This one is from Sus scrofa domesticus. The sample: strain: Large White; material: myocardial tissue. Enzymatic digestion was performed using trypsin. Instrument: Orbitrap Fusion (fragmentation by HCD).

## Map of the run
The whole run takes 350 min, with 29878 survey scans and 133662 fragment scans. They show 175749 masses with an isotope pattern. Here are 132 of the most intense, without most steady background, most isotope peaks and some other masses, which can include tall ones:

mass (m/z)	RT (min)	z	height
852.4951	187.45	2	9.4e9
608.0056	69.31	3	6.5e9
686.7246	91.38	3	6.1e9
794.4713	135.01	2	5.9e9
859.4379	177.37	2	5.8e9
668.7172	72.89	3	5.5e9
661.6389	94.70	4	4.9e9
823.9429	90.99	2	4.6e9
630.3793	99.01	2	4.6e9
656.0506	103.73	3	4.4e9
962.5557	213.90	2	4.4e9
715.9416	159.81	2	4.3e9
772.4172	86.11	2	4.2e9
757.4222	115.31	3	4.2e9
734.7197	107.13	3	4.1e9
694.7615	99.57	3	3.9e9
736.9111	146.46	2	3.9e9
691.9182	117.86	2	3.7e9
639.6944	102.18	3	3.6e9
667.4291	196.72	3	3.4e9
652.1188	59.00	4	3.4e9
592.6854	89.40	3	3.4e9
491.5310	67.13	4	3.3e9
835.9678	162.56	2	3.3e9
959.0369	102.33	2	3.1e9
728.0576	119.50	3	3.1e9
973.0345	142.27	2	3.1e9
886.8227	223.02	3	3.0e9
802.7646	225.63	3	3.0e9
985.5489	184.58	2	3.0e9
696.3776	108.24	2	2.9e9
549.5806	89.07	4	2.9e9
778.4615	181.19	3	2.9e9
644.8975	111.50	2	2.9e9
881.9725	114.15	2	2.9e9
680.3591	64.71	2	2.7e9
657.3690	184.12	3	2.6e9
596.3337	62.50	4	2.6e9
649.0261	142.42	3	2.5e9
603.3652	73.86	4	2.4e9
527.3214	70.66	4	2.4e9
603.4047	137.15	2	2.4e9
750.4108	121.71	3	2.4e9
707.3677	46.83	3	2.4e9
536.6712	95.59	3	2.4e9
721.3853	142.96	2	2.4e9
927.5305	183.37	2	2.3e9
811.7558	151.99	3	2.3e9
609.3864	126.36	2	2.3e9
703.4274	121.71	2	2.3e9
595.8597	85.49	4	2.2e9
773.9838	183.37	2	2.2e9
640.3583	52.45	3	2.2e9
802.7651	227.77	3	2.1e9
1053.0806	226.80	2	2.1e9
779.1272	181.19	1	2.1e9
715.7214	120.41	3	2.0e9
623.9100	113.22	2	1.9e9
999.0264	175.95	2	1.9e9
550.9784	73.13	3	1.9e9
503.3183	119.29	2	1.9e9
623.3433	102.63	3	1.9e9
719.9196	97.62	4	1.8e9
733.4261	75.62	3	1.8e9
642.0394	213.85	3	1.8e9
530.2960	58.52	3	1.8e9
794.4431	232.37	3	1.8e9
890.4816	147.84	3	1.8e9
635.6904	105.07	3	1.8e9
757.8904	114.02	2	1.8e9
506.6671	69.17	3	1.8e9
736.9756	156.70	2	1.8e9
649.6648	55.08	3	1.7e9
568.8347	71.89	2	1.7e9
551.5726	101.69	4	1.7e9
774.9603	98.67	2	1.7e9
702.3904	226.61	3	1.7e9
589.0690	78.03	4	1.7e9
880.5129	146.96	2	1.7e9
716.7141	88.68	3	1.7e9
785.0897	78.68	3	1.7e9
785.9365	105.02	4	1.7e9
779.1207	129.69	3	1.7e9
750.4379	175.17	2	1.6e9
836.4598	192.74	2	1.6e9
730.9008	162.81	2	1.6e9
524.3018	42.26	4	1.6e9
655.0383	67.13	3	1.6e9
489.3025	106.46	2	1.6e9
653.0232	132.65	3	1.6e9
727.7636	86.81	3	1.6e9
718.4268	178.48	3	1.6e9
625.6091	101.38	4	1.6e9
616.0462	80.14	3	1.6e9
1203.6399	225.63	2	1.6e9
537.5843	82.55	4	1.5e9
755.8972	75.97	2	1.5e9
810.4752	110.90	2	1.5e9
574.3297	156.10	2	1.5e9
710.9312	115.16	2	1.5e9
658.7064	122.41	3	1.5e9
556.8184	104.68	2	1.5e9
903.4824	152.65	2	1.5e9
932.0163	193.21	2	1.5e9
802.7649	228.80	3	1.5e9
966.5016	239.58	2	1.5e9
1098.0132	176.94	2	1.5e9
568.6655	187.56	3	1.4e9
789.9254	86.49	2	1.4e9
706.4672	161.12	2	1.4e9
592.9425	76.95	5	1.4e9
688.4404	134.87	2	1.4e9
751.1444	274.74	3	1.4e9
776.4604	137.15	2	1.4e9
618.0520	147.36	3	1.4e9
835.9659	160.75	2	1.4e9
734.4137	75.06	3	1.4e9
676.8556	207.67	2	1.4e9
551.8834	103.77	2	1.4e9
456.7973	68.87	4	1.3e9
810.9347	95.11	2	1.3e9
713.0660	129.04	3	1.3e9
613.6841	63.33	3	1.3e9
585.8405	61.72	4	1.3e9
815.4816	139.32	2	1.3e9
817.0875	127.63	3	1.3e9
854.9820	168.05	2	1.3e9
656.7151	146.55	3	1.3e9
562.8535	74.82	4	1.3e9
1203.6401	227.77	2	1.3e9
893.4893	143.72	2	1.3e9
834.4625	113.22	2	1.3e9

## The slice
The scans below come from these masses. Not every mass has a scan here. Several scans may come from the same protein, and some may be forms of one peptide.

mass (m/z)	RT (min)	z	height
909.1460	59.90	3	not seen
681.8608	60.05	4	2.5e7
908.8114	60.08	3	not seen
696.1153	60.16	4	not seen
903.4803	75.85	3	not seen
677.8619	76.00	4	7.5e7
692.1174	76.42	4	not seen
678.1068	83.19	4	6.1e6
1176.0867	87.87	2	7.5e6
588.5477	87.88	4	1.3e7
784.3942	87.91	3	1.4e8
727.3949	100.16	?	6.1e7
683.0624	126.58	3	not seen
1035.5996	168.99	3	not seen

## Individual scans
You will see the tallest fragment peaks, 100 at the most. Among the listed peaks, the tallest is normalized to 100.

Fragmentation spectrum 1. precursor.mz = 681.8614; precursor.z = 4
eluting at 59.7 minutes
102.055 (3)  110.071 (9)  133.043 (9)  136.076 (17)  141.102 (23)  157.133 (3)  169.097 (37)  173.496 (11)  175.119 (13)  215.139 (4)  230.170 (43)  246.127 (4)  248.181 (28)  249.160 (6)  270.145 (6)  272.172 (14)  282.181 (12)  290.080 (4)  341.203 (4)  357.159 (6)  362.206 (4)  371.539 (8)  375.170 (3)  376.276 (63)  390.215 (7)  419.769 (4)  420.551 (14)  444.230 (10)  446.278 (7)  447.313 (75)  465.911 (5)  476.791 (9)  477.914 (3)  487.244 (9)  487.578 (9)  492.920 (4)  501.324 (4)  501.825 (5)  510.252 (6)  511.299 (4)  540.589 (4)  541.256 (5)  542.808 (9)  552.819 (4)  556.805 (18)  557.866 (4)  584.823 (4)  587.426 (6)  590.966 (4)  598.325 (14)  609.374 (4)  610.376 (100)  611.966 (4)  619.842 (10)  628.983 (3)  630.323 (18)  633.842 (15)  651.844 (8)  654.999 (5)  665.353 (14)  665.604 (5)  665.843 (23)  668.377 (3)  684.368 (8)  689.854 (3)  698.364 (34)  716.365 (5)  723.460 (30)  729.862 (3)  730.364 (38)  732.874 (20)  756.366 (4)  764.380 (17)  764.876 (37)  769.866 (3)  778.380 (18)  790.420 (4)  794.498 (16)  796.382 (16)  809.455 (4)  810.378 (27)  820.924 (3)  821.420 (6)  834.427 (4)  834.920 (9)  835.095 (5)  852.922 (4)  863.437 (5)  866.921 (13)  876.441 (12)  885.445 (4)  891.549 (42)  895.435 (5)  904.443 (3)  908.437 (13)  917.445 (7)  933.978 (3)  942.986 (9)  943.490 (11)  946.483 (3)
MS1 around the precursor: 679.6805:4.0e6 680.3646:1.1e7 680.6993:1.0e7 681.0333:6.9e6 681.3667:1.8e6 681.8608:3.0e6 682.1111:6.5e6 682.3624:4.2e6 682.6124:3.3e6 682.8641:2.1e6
Peaks accounted for:
  376.28 y1 +K(+229.16)
  447.31 y2 +A
  610.38 y3 +Y
  723.46 y4 +I
  794.50 y5 +A
  891.55 y6 +P
  446.28 y6^2
  587.43 b1 +(+229.16)-K(+229.16)
  419.77 b3^2 +HN
  476.79 b4^2 +N
  556.81 b5^2 +C(+57.02)
  371.54 b5^3
  630.32 b6^2 +M(+15.99)
  420.55 b6^3
  665.84 b7^2 +A
  444.23 b7^3
  730.36 b8^2 +E
  487.24 b8^3
  810.38 b9^2 +C(+57.02)
  540.59 b9^3
  866.92 b10^2 +L
  917.45 b11^2 +T
  611.97 b11^3
  908.44 b11-18^2
  141.10 internal PA-28
  169.10 internal PA
  215.14 internal LT
  270.15 internal TPA
  282.18 internal PAI
  290.08 internal EC(+57.02)
  357.16 internal C(+57.02)LT-18
  375.17 internal C(+57.02)LT
  102.06 imm(E)
  110.07 imm(H)
  133.04 imm(C(cam))
  136.08 imm(Y)
  230.17 whole tag
  487.58 b8^3 13C
Rank 1: (+229.16)-K(+229.16)HNNC(+57.02)M(+15.99)AEC(+57.02)LTPAIYAK(+229.16) (confidence 99%)
Protein: Creatine kinase S-type, mitochondrial (CKMT2, A0A8D0TDG9)

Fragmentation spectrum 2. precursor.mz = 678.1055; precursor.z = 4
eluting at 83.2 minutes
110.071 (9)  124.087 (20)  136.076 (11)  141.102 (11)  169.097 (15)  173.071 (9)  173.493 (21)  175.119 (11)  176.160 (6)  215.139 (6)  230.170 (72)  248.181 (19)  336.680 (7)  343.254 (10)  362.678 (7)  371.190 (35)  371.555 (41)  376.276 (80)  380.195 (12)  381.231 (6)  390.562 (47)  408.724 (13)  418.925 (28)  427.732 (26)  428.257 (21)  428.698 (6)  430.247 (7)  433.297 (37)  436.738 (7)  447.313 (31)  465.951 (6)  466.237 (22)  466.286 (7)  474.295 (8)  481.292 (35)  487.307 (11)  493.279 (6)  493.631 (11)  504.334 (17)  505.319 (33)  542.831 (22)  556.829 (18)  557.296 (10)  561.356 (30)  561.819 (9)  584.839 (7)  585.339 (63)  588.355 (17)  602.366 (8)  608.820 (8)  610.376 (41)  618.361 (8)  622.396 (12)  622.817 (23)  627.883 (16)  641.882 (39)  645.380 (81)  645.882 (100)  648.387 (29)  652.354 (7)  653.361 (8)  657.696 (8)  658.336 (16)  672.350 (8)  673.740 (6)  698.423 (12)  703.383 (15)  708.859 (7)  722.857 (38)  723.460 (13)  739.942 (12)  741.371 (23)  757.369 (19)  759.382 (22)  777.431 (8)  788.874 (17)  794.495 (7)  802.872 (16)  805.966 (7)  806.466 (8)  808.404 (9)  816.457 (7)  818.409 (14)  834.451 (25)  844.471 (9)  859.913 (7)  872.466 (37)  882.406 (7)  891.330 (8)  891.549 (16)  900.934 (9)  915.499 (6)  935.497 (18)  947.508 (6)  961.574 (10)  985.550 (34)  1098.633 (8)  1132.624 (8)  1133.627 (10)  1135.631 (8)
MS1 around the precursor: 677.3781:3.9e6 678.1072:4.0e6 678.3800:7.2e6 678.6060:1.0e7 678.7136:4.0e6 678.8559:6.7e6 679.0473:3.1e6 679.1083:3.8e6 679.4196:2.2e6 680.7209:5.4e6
Against scan 1, the neutral mass is about 15.02 Da lighter. Recurring here: scan 1's y1, y2, y3, y4, y5 and y6. Moved by the same mass, divided by the ion's charge: that scan's b6^2 to 622.82, b7^2 to 658.34, b8^2 to 722.86, b9^2 to 802.87.
Peaks accounted for:
  376.28 y1 +K(+229.16)
  447.31 y2 +A
  610.38 y3 +Y
  723.46 y4 +I
  794.50 y5 +A
  891.55 y6 +P
  557.30 b5^2
  622.82 b6^2 +M
  658.34 b7^2 +A
  722.86 b8^2 +E
  802.87 b9^2 +C(+57.02)
  900.93 b11-18^2
  110.07 imm(H)
  136.08 imm(Y)
  230.17 whole tag
Rank 1: (+229.16)-K(+229.16)HN(+0.98)NC(+57.02)MAEC(+57.02)LTPAIYAK(+229.16) (confidence 55%); alternatively (+229.16)-K(+229.16)HNN(+0.98)C(+57.02)MAEC(+57.02)LTPAIYAK(+229.16) (confidence 40%)
Positional isomers that this scan does not fully resolve.
Protein: Creatine kinase S-type, mitochondrial (CKMT2, A0A8D0TDG9)

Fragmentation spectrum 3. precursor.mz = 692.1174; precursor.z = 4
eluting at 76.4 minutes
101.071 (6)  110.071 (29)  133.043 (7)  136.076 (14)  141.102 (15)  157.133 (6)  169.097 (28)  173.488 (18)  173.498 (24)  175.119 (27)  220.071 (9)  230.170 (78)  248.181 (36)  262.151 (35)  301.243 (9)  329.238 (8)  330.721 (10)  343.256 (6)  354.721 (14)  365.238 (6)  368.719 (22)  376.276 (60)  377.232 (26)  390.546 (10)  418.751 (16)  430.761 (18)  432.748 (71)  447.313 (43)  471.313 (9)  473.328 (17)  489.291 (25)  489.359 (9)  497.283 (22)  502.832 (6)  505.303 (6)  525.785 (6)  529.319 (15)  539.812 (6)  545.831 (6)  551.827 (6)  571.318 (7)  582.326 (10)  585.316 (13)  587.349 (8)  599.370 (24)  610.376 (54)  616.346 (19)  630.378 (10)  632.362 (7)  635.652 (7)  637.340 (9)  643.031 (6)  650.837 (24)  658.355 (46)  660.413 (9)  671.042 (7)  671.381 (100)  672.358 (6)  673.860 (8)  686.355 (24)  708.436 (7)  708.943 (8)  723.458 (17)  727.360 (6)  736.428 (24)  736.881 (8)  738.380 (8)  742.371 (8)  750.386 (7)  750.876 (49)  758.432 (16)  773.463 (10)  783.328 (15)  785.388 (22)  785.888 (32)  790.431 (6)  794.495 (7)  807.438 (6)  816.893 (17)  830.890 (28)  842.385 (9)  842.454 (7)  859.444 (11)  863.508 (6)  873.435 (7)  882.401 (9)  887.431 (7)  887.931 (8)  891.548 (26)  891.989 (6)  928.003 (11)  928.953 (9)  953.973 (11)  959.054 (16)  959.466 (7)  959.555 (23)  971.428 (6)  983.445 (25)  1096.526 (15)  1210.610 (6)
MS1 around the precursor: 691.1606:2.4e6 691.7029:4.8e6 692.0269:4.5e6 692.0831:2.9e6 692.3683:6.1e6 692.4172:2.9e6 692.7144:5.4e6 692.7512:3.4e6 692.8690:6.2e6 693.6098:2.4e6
Relative to scan 1, the neutral mass is about 41.02 Da heavier. Shared peaks include scan 1's y1, y2, y3, y4, y5 and y6. Shifted by that mass, divided by the ion's charge: scan 1's b6^2 to 650.84, b7^2 to 686.36, b8^2 to 750.88, b9^2 to 830.89, b10^2 to 887.43.
Peaks accounted for:
  376.28 y1 +K(+229.16)
  447.31 y2 +A
  610.38 y3 +Y
  723.46 y4 +I
  794.50 y5 +A
  891.55 y6 +P
  505.30 b4^2
  585.32 b5^2 +C(+57.02)
  390.55 b5^3
  650.84 b6^2 +M
  686.36 b7^2 +A
  750.88 b8^2 +E
  830.89 b9^2 +C(+57.02)
  887.43 b10^2 +L
  928.95 b11-18^2
  110.07 imm(H)
  133.04 imm(C(cam))
  136.08 imm(Y)
  230.17 whole tag
  887.93 b10^2 13C
Rank 1: (+229.16)-K(+229.16)H(+57.02)NNC(+57.02)MAEC(+57.02)LTPAIYAK(+229.16) (confidence 70%); alternatively none of these (confidence 30%)
Protein: Creatine kinase S-type, mitochondrial (CKMT2, A0A8D0TDG9), if the peptide is right

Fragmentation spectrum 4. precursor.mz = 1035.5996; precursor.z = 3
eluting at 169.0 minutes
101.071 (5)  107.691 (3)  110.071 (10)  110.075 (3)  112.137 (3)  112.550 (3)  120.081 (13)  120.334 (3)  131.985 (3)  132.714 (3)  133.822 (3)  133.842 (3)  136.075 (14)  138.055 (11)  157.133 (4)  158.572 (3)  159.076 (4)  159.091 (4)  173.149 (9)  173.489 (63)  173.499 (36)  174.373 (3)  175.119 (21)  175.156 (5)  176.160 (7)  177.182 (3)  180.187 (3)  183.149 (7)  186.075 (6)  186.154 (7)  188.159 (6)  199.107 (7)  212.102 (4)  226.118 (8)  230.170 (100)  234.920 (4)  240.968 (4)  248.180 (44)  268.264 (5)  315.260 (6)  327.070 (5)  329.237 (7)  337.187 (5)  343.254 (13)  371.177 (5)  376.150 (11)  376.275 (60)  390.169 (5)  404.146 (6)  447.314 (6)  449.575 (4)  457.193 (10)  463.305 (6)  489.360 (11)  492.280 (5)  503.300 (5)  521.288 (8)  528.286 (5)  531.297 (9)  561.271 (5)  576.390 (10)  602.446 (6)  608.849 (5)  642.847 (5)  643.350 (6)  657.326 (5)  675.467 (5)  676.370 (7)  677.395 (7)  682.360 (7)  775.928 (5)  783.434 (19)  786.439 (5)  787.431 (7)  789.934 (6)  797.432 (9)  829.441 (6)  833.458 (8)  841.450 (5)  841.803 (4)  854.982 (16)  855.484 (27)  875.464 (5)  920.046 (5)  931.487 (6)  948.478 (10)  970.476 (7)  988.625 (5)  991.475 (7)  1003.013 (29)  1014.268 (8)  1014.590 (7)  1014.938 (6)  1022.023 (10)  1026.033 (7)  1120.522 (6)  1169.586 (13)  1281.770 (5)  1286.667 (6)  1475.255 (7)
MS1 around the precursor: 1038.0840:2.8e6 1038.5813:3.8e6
Peaks accounted for: none
Rank 1: no confident match

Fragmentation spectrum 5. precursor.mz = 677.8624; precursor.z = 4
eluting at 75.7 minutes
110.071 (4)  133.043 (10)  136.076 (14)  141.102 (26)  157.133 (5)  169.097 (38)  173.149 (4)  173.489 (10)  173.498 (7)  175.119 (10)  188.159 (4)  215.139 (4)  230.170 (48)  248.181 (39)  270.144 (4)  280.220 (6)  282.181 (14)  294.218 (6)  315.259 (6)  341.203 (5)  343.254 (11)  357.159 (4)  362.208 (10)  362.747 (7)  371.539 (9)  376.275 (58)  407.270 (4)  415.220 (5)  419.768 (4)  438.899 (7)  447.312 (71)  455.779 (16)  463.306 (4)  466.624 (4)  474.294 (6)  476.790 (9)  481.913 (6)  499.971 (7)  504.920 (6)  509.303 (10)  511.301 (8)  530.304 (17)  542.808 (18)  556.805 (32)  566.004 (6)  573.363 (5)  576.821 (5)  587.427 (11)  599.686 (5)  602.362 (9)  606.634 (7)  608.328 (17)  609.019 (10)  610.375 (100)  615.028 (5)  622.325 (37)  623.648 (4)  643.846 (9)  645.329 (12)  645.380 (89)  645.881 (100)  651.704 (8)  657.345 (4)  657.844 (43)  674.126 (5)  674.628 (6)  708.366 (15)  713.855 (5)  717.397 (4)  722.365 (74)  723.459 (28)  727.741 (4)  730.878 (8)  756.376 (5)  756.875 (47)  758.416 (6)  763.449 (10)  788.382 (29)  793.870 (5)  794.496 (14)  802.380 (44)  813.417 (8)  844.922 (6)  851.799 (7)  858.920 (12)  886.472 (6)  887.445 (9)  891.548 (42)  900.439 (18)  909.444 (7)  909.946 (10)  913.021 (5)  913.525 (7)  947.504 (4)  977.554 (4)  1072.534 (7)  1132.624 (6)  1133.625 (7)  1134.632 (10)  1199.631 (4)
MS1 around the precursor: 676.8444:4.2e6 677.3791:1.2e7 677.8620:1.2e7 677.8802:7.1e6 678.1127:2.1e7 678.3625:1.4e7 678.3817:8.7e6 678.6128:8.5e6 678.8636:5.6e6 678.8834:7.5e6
Compared with scan 1, this peptide measures about 16.00 Da lighter. Recurring here: that scan's b5^2, b5^3, y1, y2, y3, y4, y5 and y6. Moved by the same mass, divided by the ion's charge: scan 1's b6^2 to 622.33, b6^3 to 415.22, b7^2 to 657.84, b7^3 to 438.90, b8^2 to 722.37.
Peaks accounted for:
  376.28 y1 +K(+229.16)
  447.31 y2 +A
  610.38 y3 +Y
  723.46 y4 +I
  794.50 y5 +A
  891.55 y6 +P
  587.43 b1 +(+229.16)-K(+229.16)
  294.22 b1^2
  362.75 b2^2 +H
  419.77 b3^2 +N
  476.79 b4^2 +N
  556.81 b5^2 +C(+57.02)
  371.54 b5^3
  622.33 b6^2 +M
  415.22 b6^3
  657.84 b7^2 +A
  438.90 b7^3
  722.37 b8^2 +E
  481.91 b8^3
  802.38 b9^2 +C(+57.02)
  858.92 b10^2 +L
  909.44 b11^2 +T
  606.63 b11^3
  713.86 b8-17^2
  793.87 b9-17^2
  900.44 b11-18^2
  141.10 internal PA-28
  169.10 internal PA
  215.14 internal LT
  270.14 internal TPA
  282.18 internal PAI
  110.07 imm(H)
  133.04 imm(C(cam))
  136.08 imm(Y)
  230.17 whole tag
  909.95 b11^2 13C
Rank 1: (+229.16)-K(+229.16)HNNC(+57.02)MAEC(+57.02)LTPAIYAK(+229.16) (confidence 99%)
Protein: Creatine kinase S-type, mitochondrial (CKMT2, A0A8D0TDG9)

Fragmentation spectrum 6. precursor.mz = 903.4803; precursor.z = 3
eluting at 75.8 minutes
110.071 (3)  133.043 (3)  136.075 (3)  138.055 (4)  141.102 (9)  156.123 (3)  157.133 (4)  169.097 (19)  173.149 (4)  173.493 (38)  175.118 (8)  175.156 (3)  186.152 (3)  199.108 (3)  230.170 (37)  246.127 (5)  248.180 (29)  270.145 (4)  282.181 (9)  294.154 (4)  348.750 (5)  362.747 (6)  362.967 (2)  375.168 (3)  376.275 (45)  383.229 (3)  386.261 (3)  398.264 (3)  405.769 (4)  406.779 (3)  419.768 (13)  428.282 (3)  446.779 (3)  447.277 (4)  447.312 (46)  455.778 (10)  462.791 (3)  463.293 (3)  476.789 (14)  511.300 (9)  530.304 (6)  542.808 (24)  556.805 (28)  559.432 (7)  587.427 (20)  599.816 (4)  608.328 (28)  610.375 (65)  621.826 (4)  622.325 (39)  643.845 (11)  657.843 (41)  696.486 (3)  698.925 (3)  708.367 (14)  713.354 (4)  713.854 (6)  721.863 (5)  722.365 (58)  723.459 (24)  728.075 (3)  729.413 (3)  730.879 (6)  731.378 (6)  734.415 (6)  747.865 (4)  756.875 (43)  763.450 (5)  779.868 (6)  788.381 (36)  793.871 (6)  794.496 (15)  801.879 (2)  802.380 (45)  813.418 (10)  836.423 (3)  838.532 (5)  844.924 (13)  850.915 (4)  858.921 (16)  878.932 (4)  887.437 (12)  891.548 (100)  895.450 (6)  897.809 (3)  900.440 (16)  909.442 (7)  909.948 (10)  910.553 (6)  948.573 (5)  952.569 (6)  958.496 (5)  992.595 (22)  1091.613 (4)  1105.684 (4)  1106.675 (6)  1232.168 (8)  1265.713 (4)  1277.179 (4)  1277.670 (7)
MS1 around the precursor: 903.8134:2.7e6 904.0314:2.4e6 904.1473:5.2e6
The same neutral mass as scan 5, in a different charge state and at about the same time. Shared peaks include scan 5's b10^2, b11^2, y1, y2, y3, y4, y5 and y6.
Peaks accounted for:
  376.28 y1 +K(+229.16)
  447.31 y2 +A
  610.38 y3 +Y
  723.46 y4 +I
  794.50 y5 +A
  891.55 y6 +P
  992.60 y7 +T
  1105.68 y8 +L
  1265.71 y9 +C(+57.02)
  878.93 y13^2
  587.43 b1 +(+229.16)-K(+229.16)
  362.75 b2^2 +H
  838.53 b3 +N
  419.77 b3^2
  952.57 b4 +N
  476.79 b4^2
  556.81 b5^2 +C(+57.02)
  622.33 b6^2 +M
  657.84 b7^2 +A
  722.37 b8^2 +E
  802.38 b9^2 +C(+57.02)
  858.92 b10^2 +L
  909.44 b11^2 +T
  713.35 b8-18^2
  713.85 b8-17^2
  793.87 b9-17^2
  900.44 b11-18^2
  559.43 a1
  696.49 a2
  897.81 prec-17^3
  141.10 internal PA-28
  169.10 internal PA
  199.11 internal TP
  270.15 internal TPA
  282.18 internal PAI
  375.17 internal C(+57.02)LT
  383.23 internal LTPA
  110.07 imm(H)
  133.04 imm(C(cam))
  136.08 imm(Y)
  230.17 whole tag
  909.95 b11^2 13C
Rank 1: (+229.16)-K(+229.16)HNNC(+57.02)MAEC(+57.02)LTPAIYAK(+229.16) (confidence 99%)
Protein: Creatine kinase S-type, mitochondrial (CKMT2, A0A8D0TDG9)

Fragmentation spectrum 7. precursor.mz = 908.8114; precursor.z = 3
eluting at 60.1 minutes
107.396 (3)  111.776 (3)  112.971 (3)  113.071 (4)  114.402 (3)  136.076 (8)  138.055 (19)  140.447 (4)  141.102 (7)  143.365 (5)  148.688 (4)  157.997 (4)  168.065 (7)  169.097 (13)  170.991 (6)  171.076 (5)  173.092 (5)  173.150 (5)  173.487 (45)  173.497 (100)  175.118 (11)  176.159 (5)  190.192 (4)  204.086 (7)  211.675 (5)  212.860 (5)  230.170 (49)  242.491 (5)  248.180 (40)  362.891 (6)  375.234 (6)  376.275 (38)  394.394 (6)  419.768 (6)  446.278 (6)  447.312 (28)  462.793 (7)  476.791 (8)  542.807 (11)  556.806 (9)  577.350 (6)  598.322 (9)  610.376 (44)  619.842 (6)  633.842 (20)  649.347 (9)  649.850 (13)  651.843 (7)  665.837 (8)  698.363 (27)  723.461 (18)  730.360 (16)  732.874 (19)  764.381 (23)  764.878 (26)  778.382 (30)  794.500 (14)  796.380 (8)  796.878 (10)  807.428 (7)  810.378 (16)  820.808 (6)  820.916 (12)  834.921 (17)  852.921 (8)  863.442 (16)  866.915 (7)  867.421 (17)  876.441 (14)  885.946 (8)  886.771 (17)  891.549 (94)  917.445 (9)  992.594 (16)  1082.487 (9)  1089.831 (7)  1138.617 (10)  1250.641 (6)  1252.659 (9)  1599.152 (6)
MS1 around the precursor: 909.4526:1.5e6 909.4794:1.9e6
Same neutral mass as scan 1, in a different charge state and at about the same time. The peaks in common include scan 1's b11^2, y1, y2, y3, y4, y5, y6 and y6^2.
Peaks accounted for:
  376.28 y1 +K(+229.16)
  447.31 y2 +A
  610.38 y3 +Y
  723.46 y4 +I
  794.50 y5 +A
  891.55 y6 +P
  446.28 y6^2
  992.59 y7 +T
  419.77 b3^2 +(+229.16)-K(+229.16)HN
  476.79 b4^2 +N
  556.81 b5^2 +C(+57.02)
  665.84 b7^2 +M(+15.99)A
  730.36 b8^2 +E
  810.38 b9^2 +C(+57.02)
  866.92 b10^2 +L
  917.45 b11^2 +T
  136.08 imm(Y)
  230.17 whole tag
Rank 1: (+229.16)-K(+229.16)HNNC(+57.02)M(+15.99)AEC(+57.02)LTPAIYAK(+229.16) (confidence 99%)
Protein: Creatine kinase S-type, mitochondrial (CKMT2, A0A8D0TDG9)

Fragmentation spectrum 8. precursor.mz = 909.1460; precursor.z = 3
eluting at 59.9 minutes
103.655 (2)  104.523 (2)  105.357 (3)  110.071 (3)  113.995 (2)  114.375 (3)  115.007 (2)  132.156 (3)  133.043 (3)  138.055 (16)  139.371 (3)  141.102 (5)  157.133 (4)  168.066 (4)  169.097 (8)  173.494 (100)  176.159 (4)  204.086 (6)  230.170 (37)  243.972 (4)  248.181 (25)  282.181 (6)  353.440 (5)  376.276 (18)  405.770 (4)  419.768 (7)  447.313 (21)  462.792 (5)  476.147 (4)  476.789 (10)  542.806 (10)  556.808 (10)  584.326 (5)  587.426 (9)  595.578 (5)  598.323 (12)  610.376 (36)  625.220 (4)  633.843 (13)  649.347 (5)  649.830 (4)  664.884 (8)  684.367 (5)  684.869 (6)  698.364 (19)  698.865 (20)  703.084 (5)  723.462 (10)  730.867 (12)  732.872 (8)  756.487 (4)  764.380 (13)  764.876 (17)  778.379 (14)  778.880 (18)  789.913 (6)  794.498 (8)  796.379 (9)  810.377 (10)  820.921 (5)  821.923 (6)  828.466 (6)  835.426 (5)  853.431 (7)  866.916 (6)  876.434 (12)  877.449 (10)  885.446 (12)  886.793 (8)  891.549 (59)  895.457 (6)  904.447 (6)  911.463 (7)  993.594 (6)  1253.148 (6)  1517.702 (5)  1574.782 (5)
Peaks accounted for:
  376.28 y1 +K(+229.16)
  447.31 y2 +A
  610.38 y3 +Y
  723.46 y4 +I
  794.50 y5 +A
  891.55 y6 +P
  587.43 b1 +(+229.16)-K(+229.16)
  419.77 b3^2 +HN
  476.79 b4^2 +N
  556.81 b5^2 +C(+57.02)
  810.38 b9^2
  866.92 b10^2 +L
  282.18 internal PAI
  110.07 imm(H)
  133.04 imm(C(cam))
  230.17 whole tag
Rank 1: (+229.16)-K(+229.16)HNNC(+57.02)M(+15.99)AEC(+57.02)LTPAIYAK(+229.16) with an M+1 precursor (confidence 99%)
Protein: Creatine kinase S-type, mitochondrial (CKMT2, A0A8D0TDG9)

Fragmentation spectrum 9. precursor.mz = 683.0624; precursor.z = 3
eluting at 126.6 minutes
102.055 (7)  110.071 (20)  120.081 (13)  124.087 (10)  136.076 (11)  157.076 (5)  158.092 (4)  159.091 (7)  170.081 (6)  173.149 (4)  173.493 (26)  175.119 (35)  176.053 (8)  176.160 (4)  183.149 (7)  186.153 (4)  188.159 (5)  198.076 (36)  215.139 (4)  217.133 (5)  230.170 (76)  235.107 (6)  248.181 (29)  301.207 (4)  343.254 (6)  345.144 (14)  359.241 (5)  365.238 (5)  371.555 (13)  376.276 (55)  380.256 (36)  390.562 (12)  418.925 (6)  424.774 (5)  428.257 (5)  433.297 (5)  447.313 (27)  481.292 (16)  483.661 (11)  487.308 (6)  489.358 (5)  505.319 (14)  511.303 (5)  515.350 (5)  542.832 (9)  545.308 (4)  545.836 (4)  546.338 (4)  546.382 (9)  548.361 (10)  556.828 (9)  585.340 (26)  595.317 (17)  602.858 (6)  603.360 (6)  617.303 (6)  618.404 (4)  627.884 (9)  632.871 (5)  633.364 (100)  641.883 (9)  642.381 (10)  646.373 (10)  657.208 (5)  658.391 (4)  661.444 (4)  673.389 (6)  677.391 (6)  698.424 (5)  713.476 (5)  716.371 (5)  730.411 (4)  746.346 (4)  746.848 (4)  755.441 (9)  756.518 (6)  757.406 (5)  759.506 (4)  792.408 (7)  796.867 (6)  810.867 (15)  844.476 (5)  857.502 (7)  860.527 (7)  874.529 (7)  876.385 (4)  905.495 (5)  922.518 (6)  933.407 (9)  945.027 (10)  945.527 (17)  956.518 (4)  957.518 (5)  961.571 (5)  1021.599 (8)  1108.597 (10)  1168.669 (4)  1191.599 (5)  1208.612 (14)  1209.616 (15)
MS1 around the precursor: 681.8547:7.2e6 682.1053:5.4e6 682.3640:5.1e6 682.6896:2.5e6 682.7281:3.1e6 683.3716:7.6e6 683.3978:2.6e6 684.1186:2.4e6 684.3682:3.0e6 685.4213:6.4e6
Peaks accounted for:
  175.12 y1 +R
  359.24 y3 +AL
  545.31 y5 +GE
  658.39 y6 +L
  755.44 y7 +P
  956.52 y9 +NS
  424.77 b3^2 +(+229.16)-FK(+229.16)N
  545.84 b5^2 +LE
  602.86 b6^2 +N
  646.37 b7^2 +S
  844.48 b11^2
  158.09 y1-17
  102.06 imm(E)
  120.08 imm(F)
  230.17 whole tag
  546.34 b5^2 13C
  603.36 b6^2 13C
  957.52 y9 13C
Rank 1: (+229.16)-FK(+229.16)NLENSPLGEALR with an M+1 precursor (confidence 80%); alternatively none of these (confidence 20%)
Protein: OCIA domain-containing protein 1 (OCIAD1, A0A8D1XUH8), if the peptide is right

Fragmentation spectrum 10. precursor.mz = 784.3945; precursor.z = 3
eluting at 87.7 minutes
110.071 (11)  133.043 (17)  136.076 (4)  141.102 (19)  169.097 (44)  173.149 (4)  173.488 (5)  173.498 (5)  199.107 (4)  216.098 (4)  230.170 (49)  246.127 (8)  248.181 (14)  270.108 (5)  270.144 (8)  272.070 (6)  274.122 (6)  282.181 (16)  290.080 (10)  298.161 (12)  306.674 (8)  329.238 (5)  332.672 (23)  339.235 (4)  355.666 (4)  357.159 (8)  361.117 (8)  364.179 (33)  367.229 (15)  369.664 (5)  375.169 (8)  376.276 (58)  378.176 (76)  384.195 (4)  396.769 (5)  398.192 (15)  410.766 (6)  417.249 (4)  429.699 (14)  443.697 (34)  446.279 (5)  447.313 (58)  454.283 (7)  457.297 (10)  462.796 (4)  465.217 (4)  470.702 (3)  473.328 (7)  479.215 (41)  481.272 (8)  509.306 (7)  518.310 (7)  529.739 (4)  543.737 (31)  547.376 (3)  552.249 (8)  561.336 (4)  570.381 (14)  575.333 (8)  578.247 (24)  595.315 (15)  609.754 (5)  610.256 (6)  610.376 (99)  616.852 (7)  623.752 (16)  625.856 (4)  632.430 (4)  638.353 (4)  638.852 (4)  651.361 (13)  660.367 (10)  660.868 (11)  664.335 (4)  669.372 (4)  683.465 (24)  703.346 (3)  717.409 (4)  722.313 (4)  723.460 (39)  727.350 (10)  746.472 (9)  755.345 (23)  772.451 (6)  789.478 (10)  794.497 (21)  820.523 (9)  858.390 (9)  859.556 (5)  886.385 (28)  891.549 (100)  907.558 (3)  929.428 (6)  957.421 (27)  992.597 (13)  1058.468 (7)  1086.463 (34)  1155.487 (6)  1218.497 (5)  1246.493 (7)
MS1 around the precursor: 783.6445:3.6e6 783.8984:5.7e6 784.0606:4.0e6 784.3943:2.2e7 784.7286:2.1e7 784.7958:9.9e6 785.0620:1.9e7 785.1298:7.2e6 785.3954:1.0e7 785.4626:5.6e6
Compared with scan 6, this peptide measures about 357.26 Da lighter. Recurring here: scan 6's y1, y2, y3, y4, y5, y6 and y7. Moved by the same mass, divided by the ion's charge: that scan's b3 to 481.27 (b2 here), b4 to 595.32 (b3 here), b4^2 to 298.16 (b3^2 here), b5^2 to 378.18 (b4^2 here), b6^2 to 443.70 (b5^2 here).
Peaks accounted for:
  376.28 y1 +K(+229.16)
  447.31 y2 +A
  610.38 y3 +Y
  723.46 y4 +I
  794.50 y5 +A
  891.55 y6 +P
  446.28 y6^2
  992.60 y7 +T
  367.23 b1 +(+229.16)-H
  481.27 b2 +N
  595.32 b3 +N
  298.16 b3^2
  755.35 b4 +C(+57.02)
  378.18 b4^2
  886.39 b5 +M
  443.70 b5^2
  957.42 b6 +A
  479.22 b6^2
  1086.46 b7 +E
  543.74 b7^2
  1246.49 b8 +C(+57.02)
  623.75 b8^2
  369.66 b4-17^2
  470.70 b6-17^2
  339.24 a1
  727.35 a4
  858.39 a5
  929.43 a6
  1058.47 a7
  1218.50 a8
  141.10 internal PA-28
  169.10 internal PA
  199.11 internal TP
  246.13 internal C(+57.02)L-28
  270.14 internal TPA
  272.07 internal EC(+57.02)-18
  274.12 internal C(+57.02)L
  282.18 internal PAI
  290.08 internal EC(+57.02)
  357.16 internal C(+57.02)LT-18
  361.12 internal AEC(+57.02)
  375.17 internal C(+57.02)LT
  110.07 imm(H)
  133.04 imm(C(cam))
  136.08 imm(Y)
  230.17 whole tag
Rank 1: (+229.16)-HNNC(+57.02)MAEC(+57.02)LTPAIYAK(+229.16) (confidence 99%)
Protein: Creatine kinase S-type, mitochondrial (CKMT2, A0A8D0TDG9)

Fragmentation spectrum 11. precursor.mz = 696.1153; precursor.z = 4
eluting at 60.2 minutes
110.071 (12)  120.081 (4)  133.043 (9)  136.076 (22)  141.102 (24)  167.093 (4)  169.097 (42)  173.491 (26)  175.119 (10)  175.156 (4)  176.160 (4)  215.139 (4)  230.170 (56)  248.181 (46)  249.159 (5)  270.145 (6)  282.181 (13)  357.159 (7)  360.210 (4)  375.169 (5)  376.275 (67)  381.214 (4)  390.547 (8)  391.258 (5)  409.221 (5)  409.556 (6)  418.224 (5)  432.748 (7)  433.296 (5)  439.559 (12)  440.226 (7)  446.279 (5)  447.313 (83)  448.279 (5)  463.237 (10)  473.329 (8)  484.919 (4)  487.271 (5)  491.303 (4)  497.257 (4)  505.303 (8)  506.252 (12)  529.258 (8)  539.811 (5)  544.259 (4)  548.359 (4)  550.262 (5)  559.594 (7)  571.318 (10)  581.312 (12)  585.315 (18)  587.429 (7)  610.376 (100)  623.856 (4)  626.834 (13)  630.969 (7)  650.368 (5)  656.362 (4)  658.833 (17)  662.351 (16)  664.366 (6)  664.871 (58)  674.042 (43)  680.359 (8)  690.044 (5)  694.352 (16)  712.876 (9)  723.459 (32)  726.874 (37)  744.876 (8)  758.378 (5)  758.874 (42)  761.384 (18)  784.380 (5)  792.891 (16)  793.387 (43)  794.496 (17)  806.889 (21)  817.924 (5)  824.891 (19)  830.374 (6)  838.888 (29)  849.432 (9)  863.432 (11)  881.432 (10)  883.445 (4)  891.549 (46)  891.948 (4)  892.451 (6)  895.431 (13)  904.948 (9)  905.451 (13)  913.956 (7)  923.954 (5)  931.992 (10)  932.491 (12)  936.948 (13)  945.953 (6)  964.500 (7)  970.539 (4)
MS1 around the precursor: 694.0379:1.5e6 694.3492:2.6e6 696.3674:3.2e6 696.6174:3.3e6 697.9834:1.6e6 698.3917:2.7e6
Relative to scan 1, the neutral mass is about 57.02 Da heavier. Recurring here: scan 1's b1, y1, y2, y3, y4, y5, y6 and y6^2. Moved by the same mass, divided by the ion's charge: that scan's b3^2 to 448.28, b4^2 to 505.30, b5^2 to 585.32, b5^3 to 390.55, b6^2 to 658.83.
Peaks accounted for:
  376.28 y1 +K(+229.16)
  447.31 y2 +A
  610.38 y3 +Y
  723.46 y4 +I
  794.50 y5 +A
  891.55 y6 +P
  446.28 y6^2
  587.43 b1 +(+229.16)-K(+229.16)
  391.26 b2^2 +H(+57.02)
  448.28 b3^2 +N
  505.30 b4^2 +N
  585.32 b5^2 +C(+57.02)
  390.55 b5^3
  658.83 b6^2 +M(+15.99)
  439.56 b6^3
  694.35 b7^2 +A
  463.24 b7^3
  758.87 b8^2 +E
  506.25 b8^3
  838.89 b9^2 +C(+57.02)
  559.59 b9^3
  895.43 b10^2 +L
  945.95 b11^2 +T
  630.97 b11^3
  830.37 b9-17^2
  936.95 b11-18^2
  141.10 internal PA-28
  169.10 internal PA
  215.14 internal LT
  270.15 internal TPA
  282.18 internal PAI
  357.16 internal C(+57.02)LT-18
  375.17 internal C(+57.02)LT
  110.07 imm(H)
  133.04 imm(C(cam))
  136.08 imm(Y)
  230.17 whole tag
Rank 1: (+229.16)-K(+229.16)H(+57.02)NNC(+57.02)M(+15.99)AEC(+57.02)LTPAIYAK(+229.16) (confidence 90%)
Protein: Creatine kinase S-type, mitochondrial (CKMT2, A0A8D0TDG9)

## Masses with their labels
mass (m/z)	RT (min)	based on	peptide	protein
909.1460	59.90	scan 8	(+229.16)-K(+229.16)HNNC(+57.02)M(+15.99)AEC(+57.02)LTPAIYAK(+229.16) with an M+1 precursor	CKMT2
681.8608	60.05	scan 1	(+229.16)-K(+229.16)HNNC(+57.02)M(+15.99)AEC(+57.02)LTPAIYAK(+229.16)	CKMT2
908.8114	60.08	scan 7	(+229.16)-K(+229.16)HNNC(+57.02)M(+15.99)AEC(+57.02)LTPAIYAK(+229.16)	CKMT2
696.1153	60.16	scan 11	(+229.16)-K(+229.16)H(+57.02)NNC(+57.02)M(+15.99)AEC(+57.02)LTPAIYAK(+229.16)	CKMT2
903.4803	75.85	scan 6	(+229.16)-K(+229.16)HNNC(+57.02)MAEC(+57.02)LTPAIYAK(+229.16)	CKMT2
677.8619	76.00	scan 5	(+229.16)-K(+229.16)HNNC(+57.02)MAEC(+57.02)LTPAIYAK(+229.16)	CKMT2
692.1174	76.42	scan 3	(+229.16)-K(+229.16)H(+57.02)NNC(+57.02)MAEC(+57.02)LTPAIYAK(+229.16) (uncertain)	CKMT2, if the peptide is right
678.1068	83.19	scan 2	(+229.16)-K(+229.16)HN(+0.98)NC(+57.02)MAEC(+57.02)LTPAIYAK(+229.16) (site uncertain)	CKMT2
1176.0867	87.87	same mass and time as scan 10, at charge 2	(+229.16)-HNNC(+57.02)MAEC(+57.02)LTPAIYAK(+229.16)	CKMT2
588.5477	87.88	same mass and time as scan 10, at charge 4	(+229.16)-HNNC(+57.02)MAEC(+57.02)LTPAIYAK(+229.16)	CKMT2
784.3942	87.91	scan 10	(+229.16)-HNNC(+57.02)MAEC(+57.02)LTPAIYAK(+229.16)	CKMT2
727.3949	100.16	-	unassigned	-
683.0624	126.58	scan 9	(+229.16)-FK(+229.16)NLENSPLGEALR with an M+1 precursor (uncertain)	OCIAD1, if the peptide is right
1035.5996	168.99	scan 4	unassigned	-

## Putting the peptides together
- Scans 1, 2, 5, 6, 7, 8, 10 and 11: 2 peptides of Creatine kinase S-type, mitochondrial (CKMT2, A0A8D0TDG9). These scans cover residues 135-151 of its 493 residues. Scan 3 may belong here too.